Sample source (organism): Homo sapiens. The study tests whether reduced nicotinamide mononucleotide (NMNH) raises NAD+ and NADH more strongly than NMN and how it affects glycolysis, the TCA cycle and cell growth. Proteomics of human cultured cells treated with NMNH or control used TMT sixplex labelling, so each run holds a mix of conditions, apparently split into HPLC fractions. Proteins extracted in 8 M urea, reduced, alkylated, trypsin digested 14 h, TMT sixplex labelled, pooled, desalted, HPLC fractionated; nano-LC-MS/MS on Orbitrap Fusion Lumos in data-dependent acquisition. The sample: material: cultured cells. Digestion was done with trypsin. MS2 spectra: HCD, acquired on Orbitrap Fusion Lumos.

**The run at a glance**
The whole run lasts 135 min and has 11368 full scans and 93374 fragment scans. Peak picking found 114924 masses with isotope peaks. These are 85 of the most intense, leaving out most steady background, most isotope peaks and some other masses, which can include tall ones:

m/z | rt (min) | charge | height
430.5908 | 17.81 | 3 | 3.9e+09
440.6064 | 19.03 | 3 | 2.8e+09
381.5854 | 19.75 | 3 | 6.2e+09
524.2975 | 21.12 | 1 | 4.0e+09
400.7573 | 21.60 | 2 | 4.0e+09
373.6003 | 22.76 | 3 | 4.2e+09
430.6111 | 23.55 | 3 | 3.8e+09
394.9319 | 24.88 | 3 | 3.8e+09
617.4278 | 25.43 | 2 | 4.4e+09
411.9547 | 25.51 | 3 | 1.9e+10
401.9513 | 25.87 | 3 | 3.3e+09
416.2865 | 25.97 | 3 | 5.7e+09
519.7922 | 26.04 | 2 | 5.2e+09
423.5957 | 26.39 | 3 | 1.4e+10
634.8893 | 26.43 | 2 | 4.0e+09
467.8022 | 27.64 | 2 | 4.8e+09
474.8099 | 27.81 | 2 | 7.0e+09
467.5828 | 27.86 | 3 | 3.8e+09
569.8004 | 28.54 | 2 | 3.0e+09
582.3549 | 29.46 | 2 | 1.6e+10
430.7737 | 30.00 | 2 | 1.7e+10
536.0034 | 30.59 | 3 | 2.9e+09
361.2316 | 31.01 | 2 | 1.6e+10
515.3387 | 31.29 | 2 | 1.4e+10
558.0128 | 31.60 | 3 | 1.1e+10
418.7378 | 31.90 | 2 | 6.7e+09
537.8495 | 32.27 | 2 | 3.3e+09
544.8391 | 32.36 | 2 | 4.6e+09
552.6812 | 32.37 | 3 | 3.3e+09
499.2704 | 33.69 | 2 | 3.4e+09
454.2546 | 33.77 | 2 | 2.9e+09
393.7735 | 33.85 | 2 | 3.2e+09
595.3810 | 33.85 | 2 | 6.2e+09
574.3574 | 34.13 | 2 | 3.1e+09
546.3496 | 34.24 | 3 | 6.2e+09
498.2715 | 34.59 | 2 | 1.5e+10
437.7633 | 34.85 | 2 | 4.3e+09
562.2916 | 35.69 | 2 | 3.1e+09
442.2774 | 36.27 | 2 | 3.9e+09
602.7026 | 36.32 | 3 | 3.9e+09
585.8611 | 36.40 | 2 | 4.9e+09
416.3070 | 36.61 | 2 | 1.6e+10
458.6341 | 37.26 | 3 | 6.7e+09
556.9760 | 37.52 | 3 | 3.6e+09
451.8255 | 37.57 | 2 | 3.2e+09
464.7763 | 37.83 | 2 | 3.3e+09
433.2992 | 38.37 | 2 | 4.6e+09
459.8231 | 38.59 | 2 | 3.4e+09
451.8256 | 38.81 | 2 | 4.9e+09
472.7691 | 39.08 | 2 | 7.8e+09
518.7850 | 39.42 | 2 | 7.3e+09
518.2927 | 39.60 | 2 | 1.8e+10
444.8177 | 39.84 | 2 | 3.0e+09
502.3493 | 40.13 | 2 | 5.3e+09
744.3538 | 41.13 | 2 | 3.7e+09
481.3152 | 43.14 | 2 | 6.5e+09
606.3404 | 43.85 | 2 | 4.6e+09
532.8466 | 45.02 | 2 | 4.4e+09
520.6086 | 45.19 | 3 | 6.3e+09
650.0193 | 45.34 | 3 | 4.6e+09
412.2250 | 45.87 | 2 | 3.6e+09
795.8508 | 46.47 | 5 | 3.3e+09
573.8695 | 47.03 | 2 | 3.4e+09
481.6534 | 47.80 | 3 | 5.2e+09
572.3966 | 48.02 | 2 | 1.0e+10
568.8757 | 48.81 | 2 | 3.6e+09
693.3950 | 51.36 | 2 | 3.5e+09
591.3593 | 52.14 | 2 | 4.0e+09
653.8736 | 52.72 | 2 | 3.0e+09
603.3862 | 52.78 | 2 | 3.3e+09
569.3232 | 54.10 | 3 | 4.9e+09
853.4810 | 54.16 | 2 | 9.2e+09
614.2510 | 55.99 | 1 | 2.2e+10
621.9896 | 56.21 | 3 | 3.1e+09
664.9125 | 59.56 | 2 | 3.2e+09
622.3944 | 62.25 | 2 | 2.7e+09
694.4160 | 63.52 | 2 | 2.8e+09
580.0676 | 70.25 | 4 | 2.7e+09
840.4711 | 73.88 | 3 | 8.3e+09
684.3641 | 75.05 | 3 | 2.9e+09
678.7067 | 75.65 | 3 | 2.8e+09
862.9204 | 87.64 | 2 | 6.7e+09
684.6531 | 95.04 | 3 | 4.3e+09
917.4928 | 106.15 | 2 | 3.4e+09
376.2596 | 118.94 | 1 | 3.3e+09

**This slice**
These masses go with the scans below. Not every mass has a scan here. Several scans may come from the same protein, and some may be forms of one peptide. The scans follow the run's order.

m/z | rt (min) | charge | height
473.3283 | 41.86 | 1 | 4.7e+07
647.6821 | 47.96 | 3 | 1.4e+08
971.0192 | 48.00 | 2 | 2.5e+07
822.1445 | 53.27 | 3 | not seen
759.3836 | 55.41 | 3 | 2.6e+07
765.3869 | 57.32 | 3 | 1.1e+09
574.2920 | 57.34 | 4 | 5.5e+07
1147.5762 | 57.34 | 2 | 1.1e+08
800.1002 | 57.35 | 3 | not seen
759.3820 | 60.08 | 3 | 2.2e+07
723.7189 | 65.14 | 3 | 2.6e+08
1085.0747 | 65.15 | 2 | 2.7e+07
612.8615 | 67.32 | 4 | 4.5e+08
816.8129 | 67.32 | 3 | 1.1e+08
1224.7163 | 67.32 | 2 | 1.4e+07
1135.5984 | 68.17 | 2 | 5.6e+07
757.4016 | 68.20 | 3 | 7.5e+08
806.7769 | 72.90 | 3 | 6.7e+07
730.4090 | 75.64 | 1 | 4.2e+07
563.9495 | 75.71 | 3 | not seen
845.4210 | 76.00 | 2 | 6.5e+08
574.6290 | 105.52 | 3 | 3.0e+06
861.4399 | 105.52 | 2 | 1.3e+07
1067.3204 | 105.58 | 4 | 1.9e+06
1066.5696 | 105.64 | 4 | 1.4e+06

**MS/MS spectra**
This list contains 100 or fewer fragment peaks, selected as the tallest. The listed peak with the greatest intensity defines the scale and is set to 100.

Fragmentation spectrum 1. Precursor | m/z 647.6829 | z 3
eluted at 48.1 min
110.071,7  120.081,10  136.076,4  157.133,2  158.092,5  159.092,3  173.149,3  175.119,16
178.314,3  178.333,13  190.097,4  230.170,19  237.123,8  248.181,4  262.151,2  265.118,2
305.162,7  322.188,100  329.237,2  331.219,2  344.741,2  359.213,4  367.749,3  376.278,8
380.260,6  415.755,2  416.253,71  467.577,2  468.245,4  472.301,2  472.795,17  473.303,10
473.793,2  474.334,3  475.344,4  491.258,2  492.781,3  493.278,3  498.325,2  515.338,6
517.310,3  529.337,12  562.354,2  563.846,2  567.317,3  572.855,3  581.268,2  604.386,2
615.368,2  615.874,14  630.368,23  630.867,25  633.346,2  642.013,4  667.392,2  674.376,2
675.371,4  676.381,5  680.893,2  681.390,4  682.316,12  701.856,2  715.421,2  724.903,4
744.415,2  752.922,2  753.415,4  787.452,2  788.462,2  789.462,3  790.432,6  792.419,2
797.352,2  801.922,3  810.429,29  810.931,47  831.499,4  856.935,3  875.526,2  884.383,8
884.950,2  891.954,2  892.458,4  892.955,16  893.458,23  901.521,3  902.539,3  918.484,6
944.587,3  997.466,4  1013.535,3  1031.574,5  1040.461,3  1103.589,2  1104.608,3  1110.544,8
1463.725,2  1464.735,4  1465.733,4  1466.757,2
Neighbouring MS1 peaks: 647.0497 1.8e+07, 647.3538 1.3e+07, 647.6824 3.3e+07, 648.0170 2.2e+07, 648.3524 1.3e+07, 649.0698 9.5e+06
Putative peptide: [TMT6plex]-EK[TMT6plex]DIISDTSGDFR [high]
From: Annexin A2 (ANXA2, P07355) (or a close relative)
Labelled peaks: y1+ 175.119; y2+ 322.188; y5+ 581.268; y6+ 682.316; y7+ 797.352; y8+ 884.383; y9+ 997.466; y10+ 1110.544; b1+ 359.213; b3+ 831.499; b3++ 416.253; b4+ 944.587; b4++ 472.795; b5++ 529.337; b6++ 572.855; b7++ 630.368; b8++ 680.893; b10++ 752.922; b11++ 810.429; y1-NH3+ 158.092; y2-NH3+ 305.162; b6-H2O++ 563.846; b11-NH3++ 801.922; a1+ 331.219; precursor-NH3+++ 642.013; Imm-F 120.081; whole tag 230.170; b7++ isotope 630.867; b11++ isotope 810.931

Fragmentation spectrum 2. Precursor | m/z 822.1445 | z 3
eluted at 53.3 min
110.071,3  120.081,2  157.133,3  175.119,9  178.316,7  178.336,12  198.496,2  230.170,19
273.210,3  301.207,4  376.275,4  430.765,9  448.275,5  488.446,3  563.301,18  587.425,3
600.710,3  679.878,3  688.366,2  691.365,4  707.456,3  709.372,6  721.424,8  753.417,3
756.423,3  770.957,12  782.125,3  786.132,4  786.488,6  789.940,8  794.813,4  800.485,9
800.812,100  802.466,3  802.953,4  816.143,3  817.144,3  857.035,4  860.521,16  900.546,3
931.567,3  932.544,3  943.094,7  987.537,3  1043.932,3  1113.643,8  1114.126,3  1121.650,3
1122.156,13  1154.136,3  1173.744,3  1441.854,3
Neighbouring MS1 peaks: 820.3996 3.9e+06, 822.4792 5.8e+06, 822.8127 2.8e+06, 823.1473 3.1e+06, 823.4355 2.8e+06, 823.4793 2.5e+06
Putative peptide: [TMT6plex]-K[TMT6plex]GTDVPK[TMT6plex]WISIM[Oxidation]TER [high]
From: Annexin A2 (ANXA2, P07355) (or a close relative)
Labelled peaks: y1+ 175.119; y10++ 753.417; y11++ 802.953; b1+ 587.425; b4+ 860.521; b4++ 430.765; b7++ 707.456; b8++ 800.485; b9++ 857.035; b10++ 900.546; y10-CH4SO++ 721.424; y11-CH4SO++ 770.957; precursor-CH4SO+++ 800.812; precursor-H2O+++ 816.143; whole tag 230.170

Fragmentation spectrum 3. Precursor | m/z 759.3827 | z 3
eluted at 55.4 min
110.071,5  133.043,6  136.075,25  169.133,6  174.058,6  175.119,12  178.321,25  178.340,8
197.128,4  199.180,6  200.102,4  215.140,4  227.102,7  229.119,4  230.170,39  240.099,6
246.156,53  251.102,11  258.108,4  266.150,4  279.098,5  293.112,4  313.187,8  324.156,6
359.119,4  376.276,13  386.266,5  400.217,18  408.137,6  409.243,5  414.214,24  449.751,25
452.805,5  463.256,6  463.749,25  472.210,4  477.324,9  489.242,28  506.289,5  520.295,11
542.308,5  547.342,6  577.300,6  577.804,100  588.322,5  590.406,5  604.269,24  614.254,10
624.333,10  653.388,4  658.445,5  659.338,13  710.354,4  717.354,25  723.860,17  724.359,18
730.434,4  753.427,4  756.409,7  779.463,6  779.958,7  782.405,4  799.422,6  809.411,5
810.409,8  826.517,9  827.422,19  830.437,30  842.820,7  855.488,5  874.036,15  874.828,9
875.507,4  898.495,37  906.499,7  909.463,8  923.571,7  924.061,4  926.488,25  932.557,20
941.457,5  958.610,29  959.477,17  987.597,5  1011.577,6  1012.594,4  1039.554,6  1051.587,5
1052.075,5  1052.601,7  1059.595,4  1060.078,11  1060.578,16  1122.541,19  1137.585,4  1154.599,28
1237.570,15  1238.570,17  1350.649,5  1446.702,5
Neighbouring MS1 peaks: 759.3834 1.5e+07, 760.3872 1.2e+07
Putative peptide: [TMT6plex]-RAED[Dehydrated]GSVIDYELIDQDAR [low]; else [TMT6plex]-RAEDGS[Dehydrated]VIDYELIDQDAR [very low]; else [TMT6plex]-RAE[Dehydrated]DGSVIDYELIDQDAR [very low]
From: Annexin A2 (ANXA2, P07355)
Labelled peaks (best match): y1+ 175.119; y2+ 246.156; y4+ 489.242; y5+ 604.269; y6+ 717.354; y7+ 830.437; y8+ 959.477; y9+ 1122.541; y10+ 1237.570; y11+ 1350.649; b1+ 386.266; b6+ 827.422; b6++ 414.214; b7+ 926.488; b7++ 463.749; b8++ 520.295; b9+ 1154.599; b9++ 577.804; b10++ 659.338; b11+ 1446.702; b11++ 723.860; y4-NH3+ 472.210; y8-H2O+ 941.457; b6-H2O+ 809.411; b7-NH3+ 909.463; b9-NH3+ 1137.585; a6+ 799.422; a7+ 898.495; ID internal 229.119; DY-CO internal 251.102; DY internal 279.098; YE internal 293.112; DQD internal 359.119; DYE internal 408.137; Imm-Y 136.075; whole tag 230.170; b11++ isotope 724.359; y10+ isotope 1238.570

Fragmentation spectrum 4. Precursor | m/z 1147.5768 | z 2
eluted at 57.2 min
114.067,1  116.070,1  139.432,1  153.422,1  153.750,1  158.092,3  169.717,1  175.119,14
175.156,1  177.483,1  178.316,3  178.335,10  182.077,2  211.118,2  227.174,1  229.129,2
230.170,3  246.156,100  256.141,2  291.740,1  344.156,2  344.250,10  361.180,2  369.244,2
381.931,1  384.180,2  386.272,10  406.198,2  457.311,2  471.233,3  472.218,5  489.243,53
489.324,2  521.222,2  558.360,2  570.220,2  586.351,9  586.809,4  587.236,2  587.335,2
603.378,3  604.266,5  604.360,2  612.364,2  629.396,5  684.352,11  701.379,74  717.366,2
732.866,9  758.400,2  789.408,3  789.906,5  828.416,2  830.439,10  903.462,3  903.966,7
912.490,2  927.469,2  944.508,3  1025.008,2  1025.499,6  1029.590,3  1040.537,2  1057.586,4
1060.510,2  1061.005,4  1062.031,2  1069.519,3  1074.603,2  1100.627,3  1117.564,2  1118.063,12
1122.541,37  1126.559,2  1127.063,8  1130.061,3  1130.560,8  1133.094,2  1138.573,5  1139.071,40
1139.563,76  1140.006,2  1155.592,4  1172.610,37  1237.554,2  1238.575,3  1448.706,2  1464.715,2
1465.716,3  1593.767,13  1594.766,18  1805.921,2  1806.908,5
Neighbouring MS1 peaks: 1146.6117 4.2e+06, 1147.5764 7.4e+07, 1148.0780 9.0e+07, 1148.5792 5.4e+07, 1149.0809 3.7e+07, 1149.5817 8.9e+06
Putative peptide: [TMT6plex]-RAEDGSVIDYELIDQDAR [high]
From: Annexin A2 (ANXA2, P07355)
Labelled peaks: y1+ 175.119; y2+ 246.156; y3+ 361.180; y4+ 489.243; y5+ 604.266; y7+ 830.439; y9+ 1122.541; y10+ 1237.554; y14+ 1593.767; b1+ 386.272; b2+ 457.311; b3+ 586.351; b4+ 701.379; b5+ 758.400; b7+ 944.508; b8+ 1057.586; b9+ 1172.610; b9++ 586.809; b11+ 1464.715; b11++ 732.866; b12++ 789.408; b14+ 1805.921; b14++ 903.462; b16++ 1025.008; b17++ 1060.510; y1-NH3+ 158.092; y2-NH3+ 229.129; y3-NH3+ 344.156; y4-H2O+ 471.233; y4-NH3+ 472.218; y5-NH3+ 587.236; b4-NH3+ 684.352; b6-NH3+ 828.416; b7-NH3+ 927.469; b9-NH3+ 1155.592; a3+ 558.360; a8+ 1029.590; precursor-H2O++ 1138.573; precursor-NH3++ 1139.071; LI internal 227.174; YEL internal 406.198; IDYE internal 521.222; whole tag 230.170; b12++ isotope 789.906; b17++ isotope 1061.005; precursor-NH3++ isotope 1139.563; b11+ isotope 1465.716; y14+ isotope 1594.766

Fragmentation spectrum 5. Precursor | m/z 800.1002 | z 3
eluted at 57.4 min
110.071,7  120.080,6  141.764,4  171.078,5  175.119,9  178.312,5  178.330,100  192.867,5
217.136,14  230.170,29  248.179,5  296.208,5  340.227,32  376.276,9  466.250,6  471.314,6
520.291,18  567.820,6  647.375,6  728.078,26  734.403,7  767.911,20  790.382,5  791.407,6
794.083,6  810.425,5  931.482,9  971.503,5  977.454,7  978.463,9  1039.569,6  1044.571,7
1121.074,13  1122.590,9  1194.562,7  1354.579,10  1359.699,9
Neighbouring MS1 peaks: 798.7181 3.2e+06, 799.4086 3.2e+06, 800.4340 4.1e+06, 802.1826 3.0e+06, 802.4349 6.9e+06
Putative peptide: TDLEK[TMT6plex]DIISDTSGDFRK[TMT6plex] [medium]
From: Annexin A2 (ANXA2, P07355) (or a close relative), if the peptide is right
Labelled peaks: y1+ 376.276; y3++ 340.227; y7+ 1039.569; y7++ 520.291; y11++ 734.403; y15+++ 728.078; b6+ 931.482; b6++ 466.250; b7+ 1044.571; b10+ 1359.699; precursor-H2O+++ 794.083; Imm-F 120.080; whole tag 230.170

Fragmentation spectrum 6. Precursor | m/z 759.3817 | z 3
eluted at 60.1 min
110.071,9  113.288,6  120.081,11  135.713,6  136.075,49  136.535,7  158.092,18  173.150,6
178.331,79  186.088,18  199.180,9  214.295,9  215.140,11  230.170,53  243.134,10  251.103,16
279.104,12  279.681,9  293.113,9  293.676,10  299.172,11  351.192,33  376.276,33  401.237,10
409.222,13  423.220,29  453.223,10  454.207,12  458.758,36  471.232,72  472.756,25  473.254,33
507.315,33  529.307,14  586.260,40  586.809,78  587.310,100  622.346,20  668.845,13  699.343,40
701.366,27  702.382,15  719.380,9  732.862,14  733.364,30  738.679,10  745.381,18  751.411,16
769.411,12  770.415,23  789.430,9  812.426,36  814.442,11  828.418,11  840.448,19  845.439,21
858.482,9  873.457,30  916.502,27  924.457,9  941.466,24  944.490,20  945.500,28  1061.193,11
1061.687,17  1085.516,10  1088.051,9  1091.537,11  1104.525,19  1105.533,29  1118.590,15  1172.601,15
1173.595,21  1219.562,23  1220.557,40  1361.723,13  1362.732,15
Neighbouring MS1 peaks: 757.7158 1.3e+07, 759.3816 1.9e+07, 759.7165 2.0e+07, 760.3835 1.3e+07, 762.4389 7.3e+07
Against scan 4, the neutral mass is about 18.02 Da lighter. Shared peaks include scan 4's b4+, b7+, b9+, b9++ and b11++. Shifted by that mass: scan 4's y4+ to 471.232, y5+ to 586.260, y7+ to 812.426, y9+ to 1104.525, y10+ to 1219.562.
Putative peptide: [TMT6plex]-RAEDGSVIDYELIDQD[Dehydrated]AR [fairly high]
From: Annexin A2 (ANXA2, P07355)
Labelled peaks: y4+ 471.232; y5+ 586.260; y6+ 699.343; y7+ 812.426; y8+ 941.466; y9+ 1104.525; y10+ 1219.562; b3++ 293.676; b4+ 701.366; b4++ 351.192; b6+ 845.439; b6++ 423.220; b7+ 944.490; b7++ 472.756; b9+ 1172.601; b9++ 586.809; b11++ 732.862; y1-NH3+ 158.092; y4-H2O+ 453.223; y4-NH3+ 454.207; y8-NH3+ 924.457; b6-NH3+ 828.418; a7+ 916.502; Imm-Y 136.075; whole tag 230.170; b9++ isotope 587.310; b9+ isotope 1173.595

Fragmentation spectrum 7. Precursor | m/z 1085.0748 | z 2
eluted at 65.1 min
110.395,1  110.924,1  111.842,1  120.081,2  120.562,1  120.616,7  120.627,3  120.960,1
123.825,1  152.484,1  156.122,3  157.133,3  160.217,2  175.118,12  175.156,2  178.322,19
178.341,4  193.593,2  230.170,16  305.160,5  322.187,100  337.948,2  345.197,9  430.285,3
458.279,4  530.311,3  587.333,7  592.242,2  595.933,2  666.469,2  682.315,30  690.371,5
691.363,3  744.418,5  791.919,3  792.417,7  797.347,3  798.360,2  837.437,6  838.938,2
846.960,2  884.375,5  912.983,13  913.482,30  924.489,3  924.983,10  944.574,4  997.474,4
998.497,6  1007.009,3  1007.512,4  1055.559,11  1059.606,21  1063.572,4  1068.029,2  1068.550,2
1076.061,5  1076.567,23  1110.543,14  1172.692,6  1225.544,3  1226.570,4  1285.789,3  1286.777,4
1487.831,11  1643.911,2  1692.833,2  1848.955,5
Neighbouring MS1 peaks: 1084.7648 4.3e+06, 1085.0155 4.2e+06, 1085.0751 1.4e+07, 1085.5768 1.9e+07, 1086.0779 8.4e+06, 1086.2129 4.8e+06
Compared with scan 1, the neutral mass is about 228.11 Da heavier. The peaks in common include that scan's y1+, y2+, y6+, y7+, y8+, y9+ and y10+. Shifted by that mass, divided by the ion's charge: scan 1's b1+ to 587.333 (b3+ here), b3+ to 1059.606 (b5+ here), b4+ to 1172.692 (b6+ here), b7++ to 744.418 (b9++ here), b11++ to 924.489 (b13++ here).
Putative peptide: [TMT6plex]-DLEK[TMT6plex]DIISDTSGDFR [high]
From: Annexin A2 (ANXA2, P07355) (or a close relative)
Labelled peaks: y1+ 175.118; y2+ 322.187; y6+ 682.315; y7+ 797.347; y8+ 884.375; y9+ 997.474; y10+ 1110.543; y12++ 791.919; y14++ 912.983; b1+ 345.197; b2+ 458.279; b3+ 587.333; b4+ 944.574; b5+ 1059.606; b6+ 1172.692; b7+ 1285.789; b9+ 1487.831; b9++ 744.418; b13++ 924.489; y2-NH3+ 305.160; a2+ 430.285; precursor-H2O++ 1076.061; precursor-NH3++ 1076.567; Imm-F 120.081; whole tag 230.170

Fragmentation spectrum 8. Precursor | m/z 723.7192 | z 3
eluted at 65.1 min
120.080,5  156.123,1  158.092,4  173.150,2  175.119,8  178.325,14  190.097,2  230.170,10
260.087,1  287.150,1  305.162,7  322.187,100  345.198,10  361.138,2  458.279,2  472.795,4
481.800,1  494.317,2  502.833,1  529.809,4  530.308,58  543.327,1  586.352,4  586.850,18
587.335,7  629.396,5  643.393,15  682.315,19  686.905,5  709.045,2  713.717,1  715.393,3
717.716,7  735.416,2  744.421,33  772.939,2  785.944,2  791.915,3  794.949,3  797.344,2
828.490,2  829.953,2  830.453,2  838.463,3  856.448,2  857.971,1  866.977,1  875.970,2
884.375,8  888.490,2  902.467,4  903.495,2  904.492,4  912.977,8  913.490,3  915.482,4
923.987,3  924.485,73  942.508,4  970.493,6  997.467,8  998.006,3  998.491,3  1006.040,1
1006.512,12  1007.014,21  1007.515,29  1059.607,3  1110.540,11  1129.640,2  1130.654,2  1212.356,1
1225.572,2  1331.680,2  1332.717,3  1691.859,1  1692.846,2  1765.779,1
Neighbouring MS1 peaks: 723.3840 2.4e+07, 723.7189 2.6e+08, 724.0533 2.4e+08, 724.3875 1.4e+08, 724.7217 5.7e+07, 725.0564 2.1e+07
Same neutral mass as scan 7, at another charge and at about the same time. Recurring here: that scan's y2+, y6+, y7+, y8+, y9+, y10+, y12++ and y14++.
Putative peptide: [TMT6plex]-DLEK[TMT6plex]DIISDTSGDFR [high]
From: Annexin A2 (ANXA2, P07355) (or a close relative)
Labelled peaks: y1+ 175.119; y2+ 322.187; y6+ 682.315; y7+ 797.344; y8+ 884.375; y9+ 997.467; y10+ 1110.540; y11+ 1225.572; y12++ 791.915; y13++ 856.448; y14++ 912.977; b1+ 345.198; b2+ 458.279; b4++ 472.795; b5+ 1059.607; b5++ 530.308; b6++ 586.850; b7++ 643.393; b8++ 686.905; b9++ 744.421; b10++ 794.949; b11++ 838.463; b12++ 866.977; b13++ 924.485; y1-NH3+ 158.092; y2-NH3+ 305.162; b9-H2O++ 735.416; b10-H2O++ 785.944; b11-NH3++ 829.953; b12-H2O++ 857.971; b13-H2O++ 915.482; precursor-H2O+++ 717.716; SGD internal 260.087; DTSG internal 361.138; Imm-F 120.080; whole tag 230.170; b11-NH3++ isotope 830.453

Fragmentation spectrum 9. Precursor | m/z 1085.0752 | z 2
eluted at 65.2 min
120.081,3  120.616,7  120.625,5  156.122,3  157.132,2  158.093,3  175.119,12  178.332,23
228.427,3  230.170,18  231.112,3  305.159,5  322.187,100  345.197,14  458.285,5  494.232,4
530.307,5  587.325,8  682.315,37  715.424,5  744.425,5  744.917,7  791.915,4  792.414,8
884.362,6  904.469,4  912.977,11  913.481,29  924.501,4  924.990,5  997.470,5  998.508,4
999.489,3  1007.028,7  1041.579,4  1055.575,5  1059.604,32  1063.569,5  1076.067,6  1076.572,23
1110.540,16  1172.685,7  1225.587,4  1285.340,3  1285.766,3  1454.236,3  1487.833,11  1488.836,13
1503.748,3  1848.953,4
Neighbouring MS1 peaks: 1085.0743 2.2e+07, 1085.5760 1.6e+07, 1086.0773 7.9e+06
Same neutral mass as scan 8, in a different charge state and at about the same time. Shared peaks include scan 8's y2+, y6+, y8+, y9+, y10+, y11+, y12++ and y14++.
Putative peptide: [TMT6plex]-DLEK[TMT6plex]DIISDTSGDFR [high]
From: Annexin A2 (ANXA2, P07355) (or a close relative)
Labelled peaks: y1+ 175.119; y2+ 322.187; y4+ 494.232; y6+ 682.315; y8+ 884.362; y9+ 997.470; y10+ 1110.540; y11+ 1225.587; y12++ 791.915; y14++ 912.977; b1+ 345.197; b2+ 458.285; b3+ 587.325; b5+ 1059.604; b6+ 1172.685; b7+ 1285.766; b9+ 1487.833; b9++ 744.425; b13++ 924.501; y1-NH3+ 158.093; y2-NH3+ 305.159; y14-NH3++ 904.469; b5-H2O+ 1041.579; precursor-H2O++ 1076.067; precursor-NH3++ 1076.572; Imm-F 120.081; whole tag 230.170; b9+ isotope 1488.836

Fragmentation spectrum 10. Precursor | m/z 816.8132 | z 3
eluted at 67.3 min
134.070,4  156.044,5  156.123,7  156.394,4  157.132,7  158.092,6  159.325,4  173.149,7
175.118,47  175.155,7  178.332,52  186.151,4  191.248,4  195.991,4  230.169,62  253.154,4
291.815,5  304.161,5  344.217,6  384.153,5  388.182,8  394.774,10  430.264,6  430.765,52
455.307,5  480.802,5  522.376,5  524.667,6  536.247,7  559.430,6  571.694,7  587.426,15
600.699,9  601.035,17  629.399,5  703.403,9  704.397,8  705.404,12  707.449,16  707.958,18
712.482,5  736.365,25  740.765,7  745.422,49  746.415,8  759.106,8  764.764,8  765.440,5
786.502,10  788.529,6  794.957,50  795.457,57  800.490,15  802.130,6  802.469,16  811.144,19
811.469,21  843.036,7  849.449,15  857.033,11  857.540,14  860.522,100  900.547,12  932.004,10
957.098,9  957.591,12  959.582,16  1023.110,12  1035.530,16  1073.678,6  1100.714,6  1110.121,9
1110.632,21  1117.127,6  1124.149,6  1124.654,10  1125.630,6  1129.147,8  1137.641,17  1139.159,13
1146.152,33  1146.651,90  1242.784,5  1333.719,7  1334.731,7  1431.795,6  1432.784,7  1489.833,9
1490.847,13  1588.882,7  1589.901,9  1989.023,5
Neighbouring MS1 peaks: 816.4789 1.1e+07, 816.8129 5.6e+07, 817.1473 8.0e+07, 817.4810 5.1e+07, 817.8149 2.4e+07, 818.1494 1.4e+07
Relative to scan 2, the neutral mass is about 15.99 Da lighter. Shared peaks include that scan's b1+, b4+, b4++, b7++, b8++, b9++, b10++ and y1+. Shifted by that mass, divided by the ion's charge: scan 2's y10++ to 745.422, y11++ to 794.957.
Putative peptide: [TMT6plex]-K[TMT6plex]GTDVPK[TMT6plex]WISIMTER [high]
From: Annexin A2 (ANXA2, P07355) (or a close relative)
Labelled peaks: y1+ 175.118; y2+ 304.161; y4+ 536.247; y6+ 736.365; y7+ 849.449; y8+ 1035.530; y10+ 1489.833; y10++ 745.422; y11+ 1588.882; y11++ 794.957; b1+ 587.426; b4+ 860.522; b4++ 430.765; b5+ 959.582; b7++ 707.449; b8++ 800.490; b9++ 857.033; b10++ 900.547; b11++ 957.098; b14++ 1137.641; y1-NH3+ 158.092; y3-NH3+ 388.182; b14-NH3++ 1129.147; a1+ 559.430; precursor-NH3+++ 811.144; whole tag 230.169; b7++ isotope 707.958; y11++ isotope 795.457; b9++ isotope 857.540; y10+ isotope 1490.847

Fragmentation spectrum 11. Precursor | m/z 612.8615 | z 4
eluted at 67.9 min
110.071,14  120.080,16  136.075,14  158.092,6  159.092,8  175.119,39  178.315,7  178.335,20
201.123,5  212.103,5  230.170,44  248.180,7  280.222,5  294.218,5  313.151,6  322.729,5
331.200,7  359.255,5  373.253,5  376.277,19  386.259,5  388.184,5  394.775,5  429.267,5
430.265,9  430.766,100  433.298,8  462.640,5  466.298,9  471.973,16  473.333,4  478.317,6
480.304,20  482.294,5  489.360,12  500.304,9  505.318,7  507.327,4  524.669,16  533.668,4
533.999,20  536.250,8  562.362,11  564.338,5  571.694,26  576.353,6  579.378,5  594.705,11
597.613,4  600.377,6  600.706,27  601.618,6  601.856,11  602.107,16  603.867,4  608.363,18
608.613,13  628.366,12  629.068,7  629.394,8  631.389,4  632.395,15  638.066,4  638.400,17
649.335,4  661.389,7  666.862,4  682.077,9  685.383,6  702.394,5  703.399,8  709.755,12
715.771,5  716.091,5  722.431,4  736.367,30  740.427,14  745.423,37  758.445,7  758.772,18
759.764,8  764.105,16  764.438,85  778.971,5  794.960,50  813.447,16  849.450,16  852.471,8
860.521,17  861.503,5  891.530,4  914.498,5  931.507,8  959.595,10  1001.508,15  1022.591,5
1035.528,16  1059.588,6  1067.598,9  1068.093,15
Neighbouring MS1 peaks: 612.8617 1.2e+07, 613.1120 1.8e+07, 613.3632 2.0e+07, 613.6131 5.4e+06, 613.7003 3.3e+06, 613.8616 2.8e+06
Same neutral mass as scan 10, at another charge. Recurring here: that scan's b5+, y1+, y4+, y6+, y7+, y8+, y10++ and y11++.
Putative peptide: [TMT6plex]-K[TMT6plex]GTDVPK[TMT6plex]WISIMTER [high]
From: Annexin A2 (ANXA2, P07355) (or a close relative)
Labelled peaks: y1+ 175.119; y4+ 536.250; y5+ 649.335; y6+ 736.367; y7+ 849.450; y8+ 1035.528; y10++ 745.423; y11++ 794.960; y12++ 852.471; y14++ 931.507; b1++ 294.218; b2++ 322.729; b3++ 373.253; b4+ 860.521; b4++ 430.766; b5+ 959.595; b5++ 480.304; b7+++ 471.973; b8+++ 533.999; b9+++ 571.694; b10+++ 600.706; b11+++ 638.400; b12+++ 682.077; b14+++ 758.772; y1-NH3+ 158.092; y3-NH3+ 388.184; precursor-H2O++++ 608.363; IS internal 201.123; Imm-W 159.092; whole tag 230.170; precursor-H2O++++ isotope 608.613

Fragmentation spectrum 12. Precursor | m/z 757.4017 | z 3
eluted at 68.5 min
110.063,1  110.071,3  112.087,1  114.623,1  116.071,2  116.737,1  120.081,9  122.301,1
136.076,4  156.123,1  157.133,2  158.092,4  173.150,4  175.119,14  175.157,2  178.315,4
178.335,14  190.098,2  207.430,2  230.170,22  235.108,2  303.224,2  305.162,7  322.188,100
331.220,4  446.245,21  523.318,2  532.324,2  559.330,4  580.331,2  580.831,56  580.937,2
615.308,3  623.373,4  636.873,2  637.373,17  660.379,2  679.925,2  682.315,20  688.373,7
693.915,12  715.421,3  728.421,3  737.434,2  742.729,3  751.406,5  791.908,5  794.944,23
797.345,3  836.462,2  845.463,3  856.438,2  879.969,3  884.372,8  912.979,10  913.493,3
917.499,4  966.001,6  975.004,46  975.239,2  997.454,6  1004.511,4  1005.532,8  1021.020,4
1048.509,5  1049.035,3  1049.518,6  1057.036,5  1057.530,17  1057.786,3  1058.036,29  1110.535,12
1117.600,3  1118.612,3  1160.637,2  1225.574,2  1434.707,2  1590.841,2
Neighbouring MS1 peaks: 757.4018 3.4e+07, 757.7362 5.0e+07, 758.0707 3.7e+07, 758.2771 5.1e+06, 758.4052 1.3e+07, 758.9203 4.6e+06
Compared with scan 9, the neutral mass is about 101.05 Da heavier. The peaks in common include that scan's y2+, y6+, y8+, y9+, y10+, y11+, y12++ and y14++. Moved by the same mass, divided by the ion's charge: that scan's b1+ to 446.245 (b2+ here), b2+ to 559.330 (b3+ here), b3+ to 688.373 (b4+ here), b5+ to 1160.637 (b6+ here), b9++ to 794.944 (b10++ here).
Putative peptide: [TMT6plex]-TDLEK[TMT6plex]DIISDTSGDFR [high]
From: Annexin A2 (ANXA2, P07355) (or a close relative)
Labelled peaks: y1+ 175.119; y2+ 322.188; y6+ 682.315; y7+ 797.345; y8+ 884.372; y9+ 997.454; y10+ 1110.535; y11+ 1225.574; y12++ 791.908; y13++ 856.438; y14++ 912.979; b1+ 331.220; b2+ 446.245; b3+ 559.330; b4+ 688.373; b5++ 523.318; b6+ 1160.637; b6++ 580.831; b7++ 637.373; b8++ 693.915; b9++ 737.434; b10++ 794.944; b11++ 845.463; b13++ 917.499; b14++ 975.004; y1-NH3+ 158.092; y2-NH3+ 305.162; b9-H2O++ 728.421; b11-H2O++ 836.462; b12-H2O++ 879.969; b14-H2O++ 966.001; a1+ 303.224; a4+ 660.379; precursor-H2O+++ 751.406; DLEK[TMT6plex] internal 715.421; Imm-R-NH3 112.087; Imm-F 120.081; whole tag 230.170

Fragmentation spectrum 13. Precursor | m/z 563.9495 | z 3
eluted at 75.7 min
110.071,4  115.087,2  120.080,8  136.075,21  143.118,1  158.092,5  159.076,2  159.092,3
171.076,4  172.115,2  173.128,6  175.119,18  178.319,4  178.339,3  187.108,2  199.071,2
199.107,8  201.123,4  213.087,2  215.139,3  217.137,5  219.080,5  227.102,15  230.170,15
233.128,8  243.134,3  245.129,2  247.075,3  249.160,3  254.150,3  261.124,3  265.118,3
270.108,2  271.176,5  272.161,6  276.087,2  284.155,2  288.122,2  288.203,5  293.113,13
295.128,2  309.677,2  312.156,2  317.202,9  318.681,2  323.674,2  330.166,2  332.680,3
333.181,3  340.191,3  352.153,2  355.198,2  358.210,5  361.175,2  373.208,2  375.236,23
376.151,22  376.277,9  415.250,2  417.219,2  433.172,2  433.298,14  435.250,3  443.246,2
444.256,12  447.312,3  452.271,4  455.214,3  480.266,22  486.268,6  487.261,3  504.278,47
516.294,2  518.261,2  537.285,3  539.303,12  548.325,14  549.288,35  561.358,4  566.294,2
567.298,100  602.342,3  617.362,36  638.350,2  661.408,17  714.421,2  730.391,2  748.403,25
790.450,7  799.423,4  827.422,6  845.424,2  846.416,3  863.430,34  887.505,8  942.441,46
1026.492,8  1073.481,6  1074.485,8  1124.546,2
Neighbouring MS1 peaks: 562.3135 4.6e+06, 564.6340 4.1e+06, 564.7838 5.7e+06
Putative peptide: [TMT6plex]-SYSPYDMLESIR [high]
From: Annexin A2 (ANXA2, P07355) (or a close relative)
Labelled peaks: y1+ 175.119; y2+ 288.203; y3+ 375.236; y4+ 504.278; y5+ 617.362; y6+ 748.403; y7+ 863.430; y8+ 1026.492; b1+ 317.202; b2+ 480.266; b3+ 567.298; b5+ 827.422; b6+ 942.441; b7+ 1073.481; y1-NH3+ 158.092; y2-NH3+ 271.176; y3-NH3+ 358.210; y4-H2O+ 486.268; y6-H2O+ 730.391; y7-H2O+ 845.424; b3-H2O+ 549.288; a2+ 452.271; a3+ 539.303; a5+ 799.423; SI-CO internal 173.128; SI internal 201.123; LE-CO internal 215.139; DM-CO internal 219.080; PY-CO internal 233.128; LE internal 243.134; DM internal 247.075; PY internal 261.124; LES-H2O internal 312.156; LES internal 330.166; PYD internal 376.151; Imm-Y 136.075; whole tag 230.170; b7+ isotope 1074.485

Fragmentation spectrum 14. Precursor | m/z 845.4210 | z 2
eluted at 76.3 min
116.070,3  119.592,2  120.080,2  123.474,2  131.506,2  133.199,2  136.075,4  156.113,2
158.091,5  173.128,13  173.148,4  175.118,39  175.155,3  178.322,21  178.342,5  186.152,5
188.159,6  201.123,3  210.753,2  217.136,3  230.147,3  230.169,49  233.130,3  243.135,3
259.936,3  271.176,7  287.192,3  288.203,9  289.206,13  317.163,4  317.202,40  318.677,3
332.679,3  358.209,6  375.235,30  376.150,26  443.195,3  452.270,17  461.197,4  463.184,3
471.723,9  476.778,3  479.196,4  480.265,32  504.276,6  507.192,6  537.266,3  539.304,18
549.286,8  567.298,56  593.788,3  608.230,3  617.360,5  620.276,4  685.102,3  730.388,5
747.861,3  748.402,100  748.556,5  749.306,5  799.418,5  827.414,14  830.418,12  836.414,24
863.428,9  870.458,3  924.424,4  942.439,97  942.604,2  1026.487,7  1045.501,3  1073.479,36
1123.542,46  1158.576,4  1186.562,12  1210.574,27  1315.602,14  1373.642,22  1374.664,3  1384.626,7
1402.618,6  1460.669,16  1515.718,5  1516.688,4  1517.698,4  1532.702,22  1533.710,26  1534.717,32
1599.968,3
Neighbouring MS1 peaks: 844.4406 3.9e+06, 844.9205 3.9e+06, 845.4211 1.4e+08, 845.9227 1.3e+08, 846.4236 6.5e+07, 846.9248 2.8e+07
Same neutral mass as scan 13, in a different charge state. Shared peaks include scan 13's y1+, y2+, y3+, y4+, y5+, y6+, y7+ and y8+.
Putative peptide: [TMT6plex]-SYSPYDMLESIR [high]
From: Annexin A2 (ANXA2, P07355) (or a close relative)
Labelled peaks: y1+ 175.118; y2+ 288.203; y3+ 375.235; y4+ 504.276; y5+ 617.360; y6+ 748.402; y7+ 863.428; y8+ 1026.487; y9+ 1123.542; y10+ 1210.574; y11+ 1373.642; b1+ 317.202; b2+ 480.265; b3+ 567.298; b5+ 827.414; b6+ 942.439; b7+ 1073.479; b8+ 1186.562; b9+ 1315.602; b11+ 1515.718; y1-NH3+ 158.091; y2-NH3+ 271.176; y3-NH3+ 358.209; y6-H2O+ 730.388; b3-H2O+ 549.286; b6-H2O+ 924.424; b10-H2O+ 1384.626; a1+ 289.206; a2+ 452.270; a3+ 539.304; a5+ 799.418; precursor-H2O++ 836.414; SI-CO internal 173.128; SI internal 201.123; LE internal 243.135; PYD internal 376.150; SPYD internal 463.184; PYDM internal 507.192; PYDML internal 620.276; Imm-Y 136.075; whole tag 230.169

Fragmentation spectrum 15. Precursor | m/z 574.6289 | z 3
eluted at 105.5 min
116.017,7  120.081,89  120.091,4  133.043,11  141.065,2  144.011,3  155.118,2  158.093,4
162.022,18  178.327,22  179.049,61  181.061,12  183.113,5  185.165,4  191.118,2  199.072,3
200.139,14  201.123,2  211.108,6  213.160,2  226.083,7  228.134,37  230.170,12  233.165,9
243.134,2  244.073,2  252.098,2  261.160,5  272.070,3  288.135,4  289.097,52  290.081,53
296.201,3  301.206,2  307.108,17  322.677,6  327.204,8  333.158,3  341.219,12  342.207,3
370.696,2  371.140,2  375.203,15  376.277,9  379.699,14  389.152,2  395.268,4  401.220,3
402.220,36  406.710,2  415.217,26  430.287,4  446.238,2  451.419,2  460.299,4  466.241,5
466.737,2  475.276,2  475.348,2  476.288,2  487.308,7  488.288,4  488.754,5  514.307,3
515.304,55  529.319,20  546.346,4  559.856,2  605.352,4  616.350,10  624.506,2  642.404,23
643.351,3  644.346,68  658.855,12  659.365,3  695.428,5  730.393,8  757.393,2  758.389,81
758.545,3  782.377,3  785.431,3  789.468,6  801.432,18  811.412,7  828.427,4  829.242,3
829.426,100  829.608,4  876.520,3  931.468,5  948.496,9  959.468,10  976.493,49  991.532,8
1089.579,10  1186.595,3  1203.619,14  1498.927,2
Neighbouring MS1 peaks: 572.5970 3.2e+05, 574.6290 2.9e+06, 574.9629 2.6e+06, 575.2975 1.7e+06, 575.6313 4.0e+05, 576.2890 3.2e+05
Putative peptide: [TMT6plex]-GDLENAFLNLVQC[Carbamidomethyl] [high]
From: Annexin A2 (ANXA2, P07355)
Labelled peaks: y1+ 179.049; y2+ 307.108; b2+ 402.220; b3+ 515.304; b4+ 644.346; b5+ 758.389; b6+ 829.426; b7+ 976.493; b8+ 1089.579; b9+ 1203.619; y2-H2O+ 289.097; y2-NH3+ 290.081; y3-NH3+ 389.152; b6-H2O+ 811.412; b7-NH3+ 959.468; b9-NH3+ 1186.595; a3+ 487.308; a4+ 616.350; a5+ 730.393; a6+ 801.432; a7+ 948.496; LV-CO internal 185.165; LN-CO internal 200.139; LV internal 213.160; LN internal 228.134; FL-CO internal 233.165; LE internal 243.134; FL internal 261.160; NLV internal 327.204; NAF internal 333.158; LNL internal 341.219; FLN internal 375.203; NAFL internal 446.238; FLNL internal 488.288; Imm-F 120.081; Imm-C(cam) 133.043; whole tag 230.170

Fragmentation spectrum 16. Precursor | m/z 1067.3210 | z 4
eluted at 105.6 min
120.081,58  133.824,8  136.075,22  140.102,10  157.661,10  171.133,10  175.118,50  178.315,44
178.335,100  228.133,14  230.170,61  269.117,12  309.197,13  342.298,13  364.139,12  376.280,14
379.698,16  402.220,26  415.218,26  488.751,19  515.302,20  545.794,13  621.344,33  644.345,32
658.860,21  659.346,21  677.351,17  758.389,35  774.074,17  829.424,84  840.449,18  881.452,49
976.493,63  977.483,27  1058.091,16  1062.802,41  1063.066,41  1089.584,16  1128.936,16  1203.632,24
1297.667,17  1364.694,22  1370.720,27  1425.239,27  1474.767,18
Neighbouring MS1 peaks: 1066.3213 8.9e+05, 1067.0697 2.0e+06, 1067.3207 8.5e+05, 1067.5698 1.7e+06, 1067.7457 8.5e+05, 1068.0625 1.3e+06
Putative peptide: [TMT6plex]-GDLENAFLNLVQC[Carbamidomethyl]IQNK[TMT6plex]PLYFADRLYDSMK[TMT6plex] isolated at M+3 [fairly high]
From: Annexin A2 (ANXA2, P07355)
Labelled peaks: y1+ 376.280; y10+ 1474.767; b2+ 402.220; b3+ 515.302; b4+ 644.345; b5+ 758.389; b6+ 829.424; b7+ 976.493; b8+ 1089.584; b9+ 1203.632; Imm-F 120.081; Imm-Y 136.075; whole tag 230.170

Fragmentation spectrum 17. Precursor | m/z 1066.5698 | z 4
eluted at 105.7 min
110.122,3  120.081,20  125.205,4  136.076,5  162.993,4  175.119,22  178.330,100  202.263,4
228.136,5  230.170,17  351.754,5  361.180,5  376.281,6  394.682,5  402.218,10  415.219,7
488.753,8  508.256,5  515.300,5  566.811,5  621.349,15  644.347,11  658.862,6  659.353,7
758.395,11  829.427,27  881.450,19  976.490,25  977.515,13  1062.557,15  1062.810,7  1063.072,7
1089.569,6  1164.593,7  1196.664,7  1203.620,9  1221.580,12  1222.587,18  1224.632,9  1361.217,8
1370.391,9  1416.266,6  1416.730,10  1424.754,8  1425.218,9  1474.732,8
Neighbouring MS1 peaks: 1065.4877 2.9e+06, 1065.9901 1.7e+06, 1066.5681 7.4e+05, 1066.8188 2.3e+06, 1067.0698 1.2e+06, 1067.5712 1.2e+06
Compared with scan 15, the neutral mass is about 2541.39 Da heavier. Shared peaks include that scan's b2+, b3+, b4+, b5+, b6+, b7+, b8+ and b9+.
Putative peptide: [TMT6plex]-GDLENAFLNLVQC[Carbamidomethyl]IQNK[TMT6plex]PLYFADRLYDSMK[TMT6plex] [fairly high]
From: Annexin A2 (ANXA2, P07355)
Labelled peaks: y1+ 376.281; y10+ 1474.732; y19++ 1424.754; b2+ 402.218; b3+ 515.300; b4+ 644.347; b5+ 758.395; b6+ 829.427; b7+ 976.490; b8+ 1089.569; b9+ 1203.620; Imm-F 120.081; Imm-Y 136.076; whole tag 230.170

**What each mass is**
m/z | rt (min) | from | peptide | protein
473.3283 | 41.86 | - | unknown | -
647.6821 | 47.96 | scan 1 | [TMT6plex]-EK[TMT6plex]DIISDTSGDFR | ANXA2 (or a close relative)
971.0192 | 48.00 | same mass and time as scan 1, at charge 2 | [TMT6plex]-EK[TMT6plex]DIISDTSGDFR | ANXA2 (or a close relative)
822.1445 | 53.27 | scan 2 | [TMT6plex]-K[TMT6plex]GTDVPK[TMT6plex]WISIM[Oxidation]TER | ANXA2 (or a close relative)
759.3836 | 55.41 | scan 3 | [TMT6plex]-RAED[Dehydrated]GSVIDYELIDQDAR (site uncertain) | ANXA2
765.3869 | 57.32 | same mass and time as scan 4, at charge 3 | [TMT6plex]-RAEDGSVIDYELIDQDAR | ANXA2
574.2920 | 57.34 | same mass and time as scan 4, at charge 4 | [TMT6plex]-RAEDGSVIDYELIDQDAR | ANXA2
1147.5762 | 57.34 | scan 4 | [TMT6plex]-RAEDGSVIDYELIDQDAR | ANXA2
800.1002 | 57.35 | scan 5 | TDLEK[TMT6plex]DIISDTSGDFRK[TMT6plex] (uncertain) | ANXA2 (or a close relative), if the peptide is right
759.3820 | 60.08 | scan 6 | [TMT6plex]-RAEDGSVIDYELIDQD[Dehydrated]AR | ANXA2
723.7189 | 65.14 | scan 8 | [TMT6plex]-DLEK[TMT6plex]DIISDTSGDFR | ANXA2 (or a close relative)
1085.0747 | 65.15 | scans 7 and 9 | [TMT6plex]-DLEK[TMT6plex]DIISDTSGDFR | ANXA2 (or a close relative)
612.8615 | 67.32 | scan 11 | [TMT6plex]-K[TMT6plex]GTDVPK[TMT6plex]WISIMTER | ANXA2 (or a close relative)
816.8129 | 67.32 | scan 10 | [TMT6plex]-K[TMT6plex]GTDVPK[TMT6plex]WISIMTER | ANXA2 (or a close relative)
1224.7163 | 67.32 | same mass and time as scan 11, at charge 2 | [TMT6plex]-K[TMT6plex]GTDVPK[TMT6plex]WISIMTER | ANXA2 (or a close relative)
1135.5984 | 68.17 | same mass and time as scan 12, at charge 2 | [TMT6plex]-TDLEK[TMT6plex]DIISDTSGDFR | ANXA2 (or a close relative)
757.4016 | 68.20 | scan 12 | [TMT6plex]-TDLEK[TMT6plex]DIISDTSGDFR | ANXA2 (or a close relative)
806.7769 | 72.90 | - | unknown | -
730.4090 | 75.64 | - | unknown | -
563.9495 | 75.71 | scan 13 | [TMT6plex]-SYSPYDMLESIR | ANXA2 (or a close relative)
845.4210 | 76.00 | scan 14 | [TMT6plex]-SYSPYDMLESIR | ANXA2 (or a close relative)
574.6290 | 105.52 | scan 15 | [TMT6plex]-GDLENAFLNLVQC[Carbamidomethyl] | ANXA2
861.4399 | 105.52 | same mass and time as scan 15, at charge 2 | [TMT6plex]-GDLENAFLNLVQC[Carbamidomethyl] | ANXA2
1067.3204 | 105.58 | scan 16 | [TMT6plex]-GDLENAFLNLVQC[Carbamidomethyl]IQNK[TMT6plex]PLYFADRLYDSMK[TMT6plex] isolated at M+3 | ANXA2
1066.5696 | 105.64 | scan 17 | [TMT6plex]-GDLENAFLNLVQC[Carbamidomethyl]IQNK[TMT6plex]PLYFADRLYDSMK[TMT6plex] | ANXA2

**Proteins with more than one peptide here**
- Scans 1, 2, 3, 4, 6, 7, 8, 9, 10, 11, 12, 13, 14, 15, 16 and 17: 8 peptides of Annexin A2 (ANXA2, P07355). These scans cover residues 153-168, 179-196, 206-220, 234-245 and 250-279 of its 339 residues. 5 of the peptides could also come from a close relative. Scan 5 may belong here too.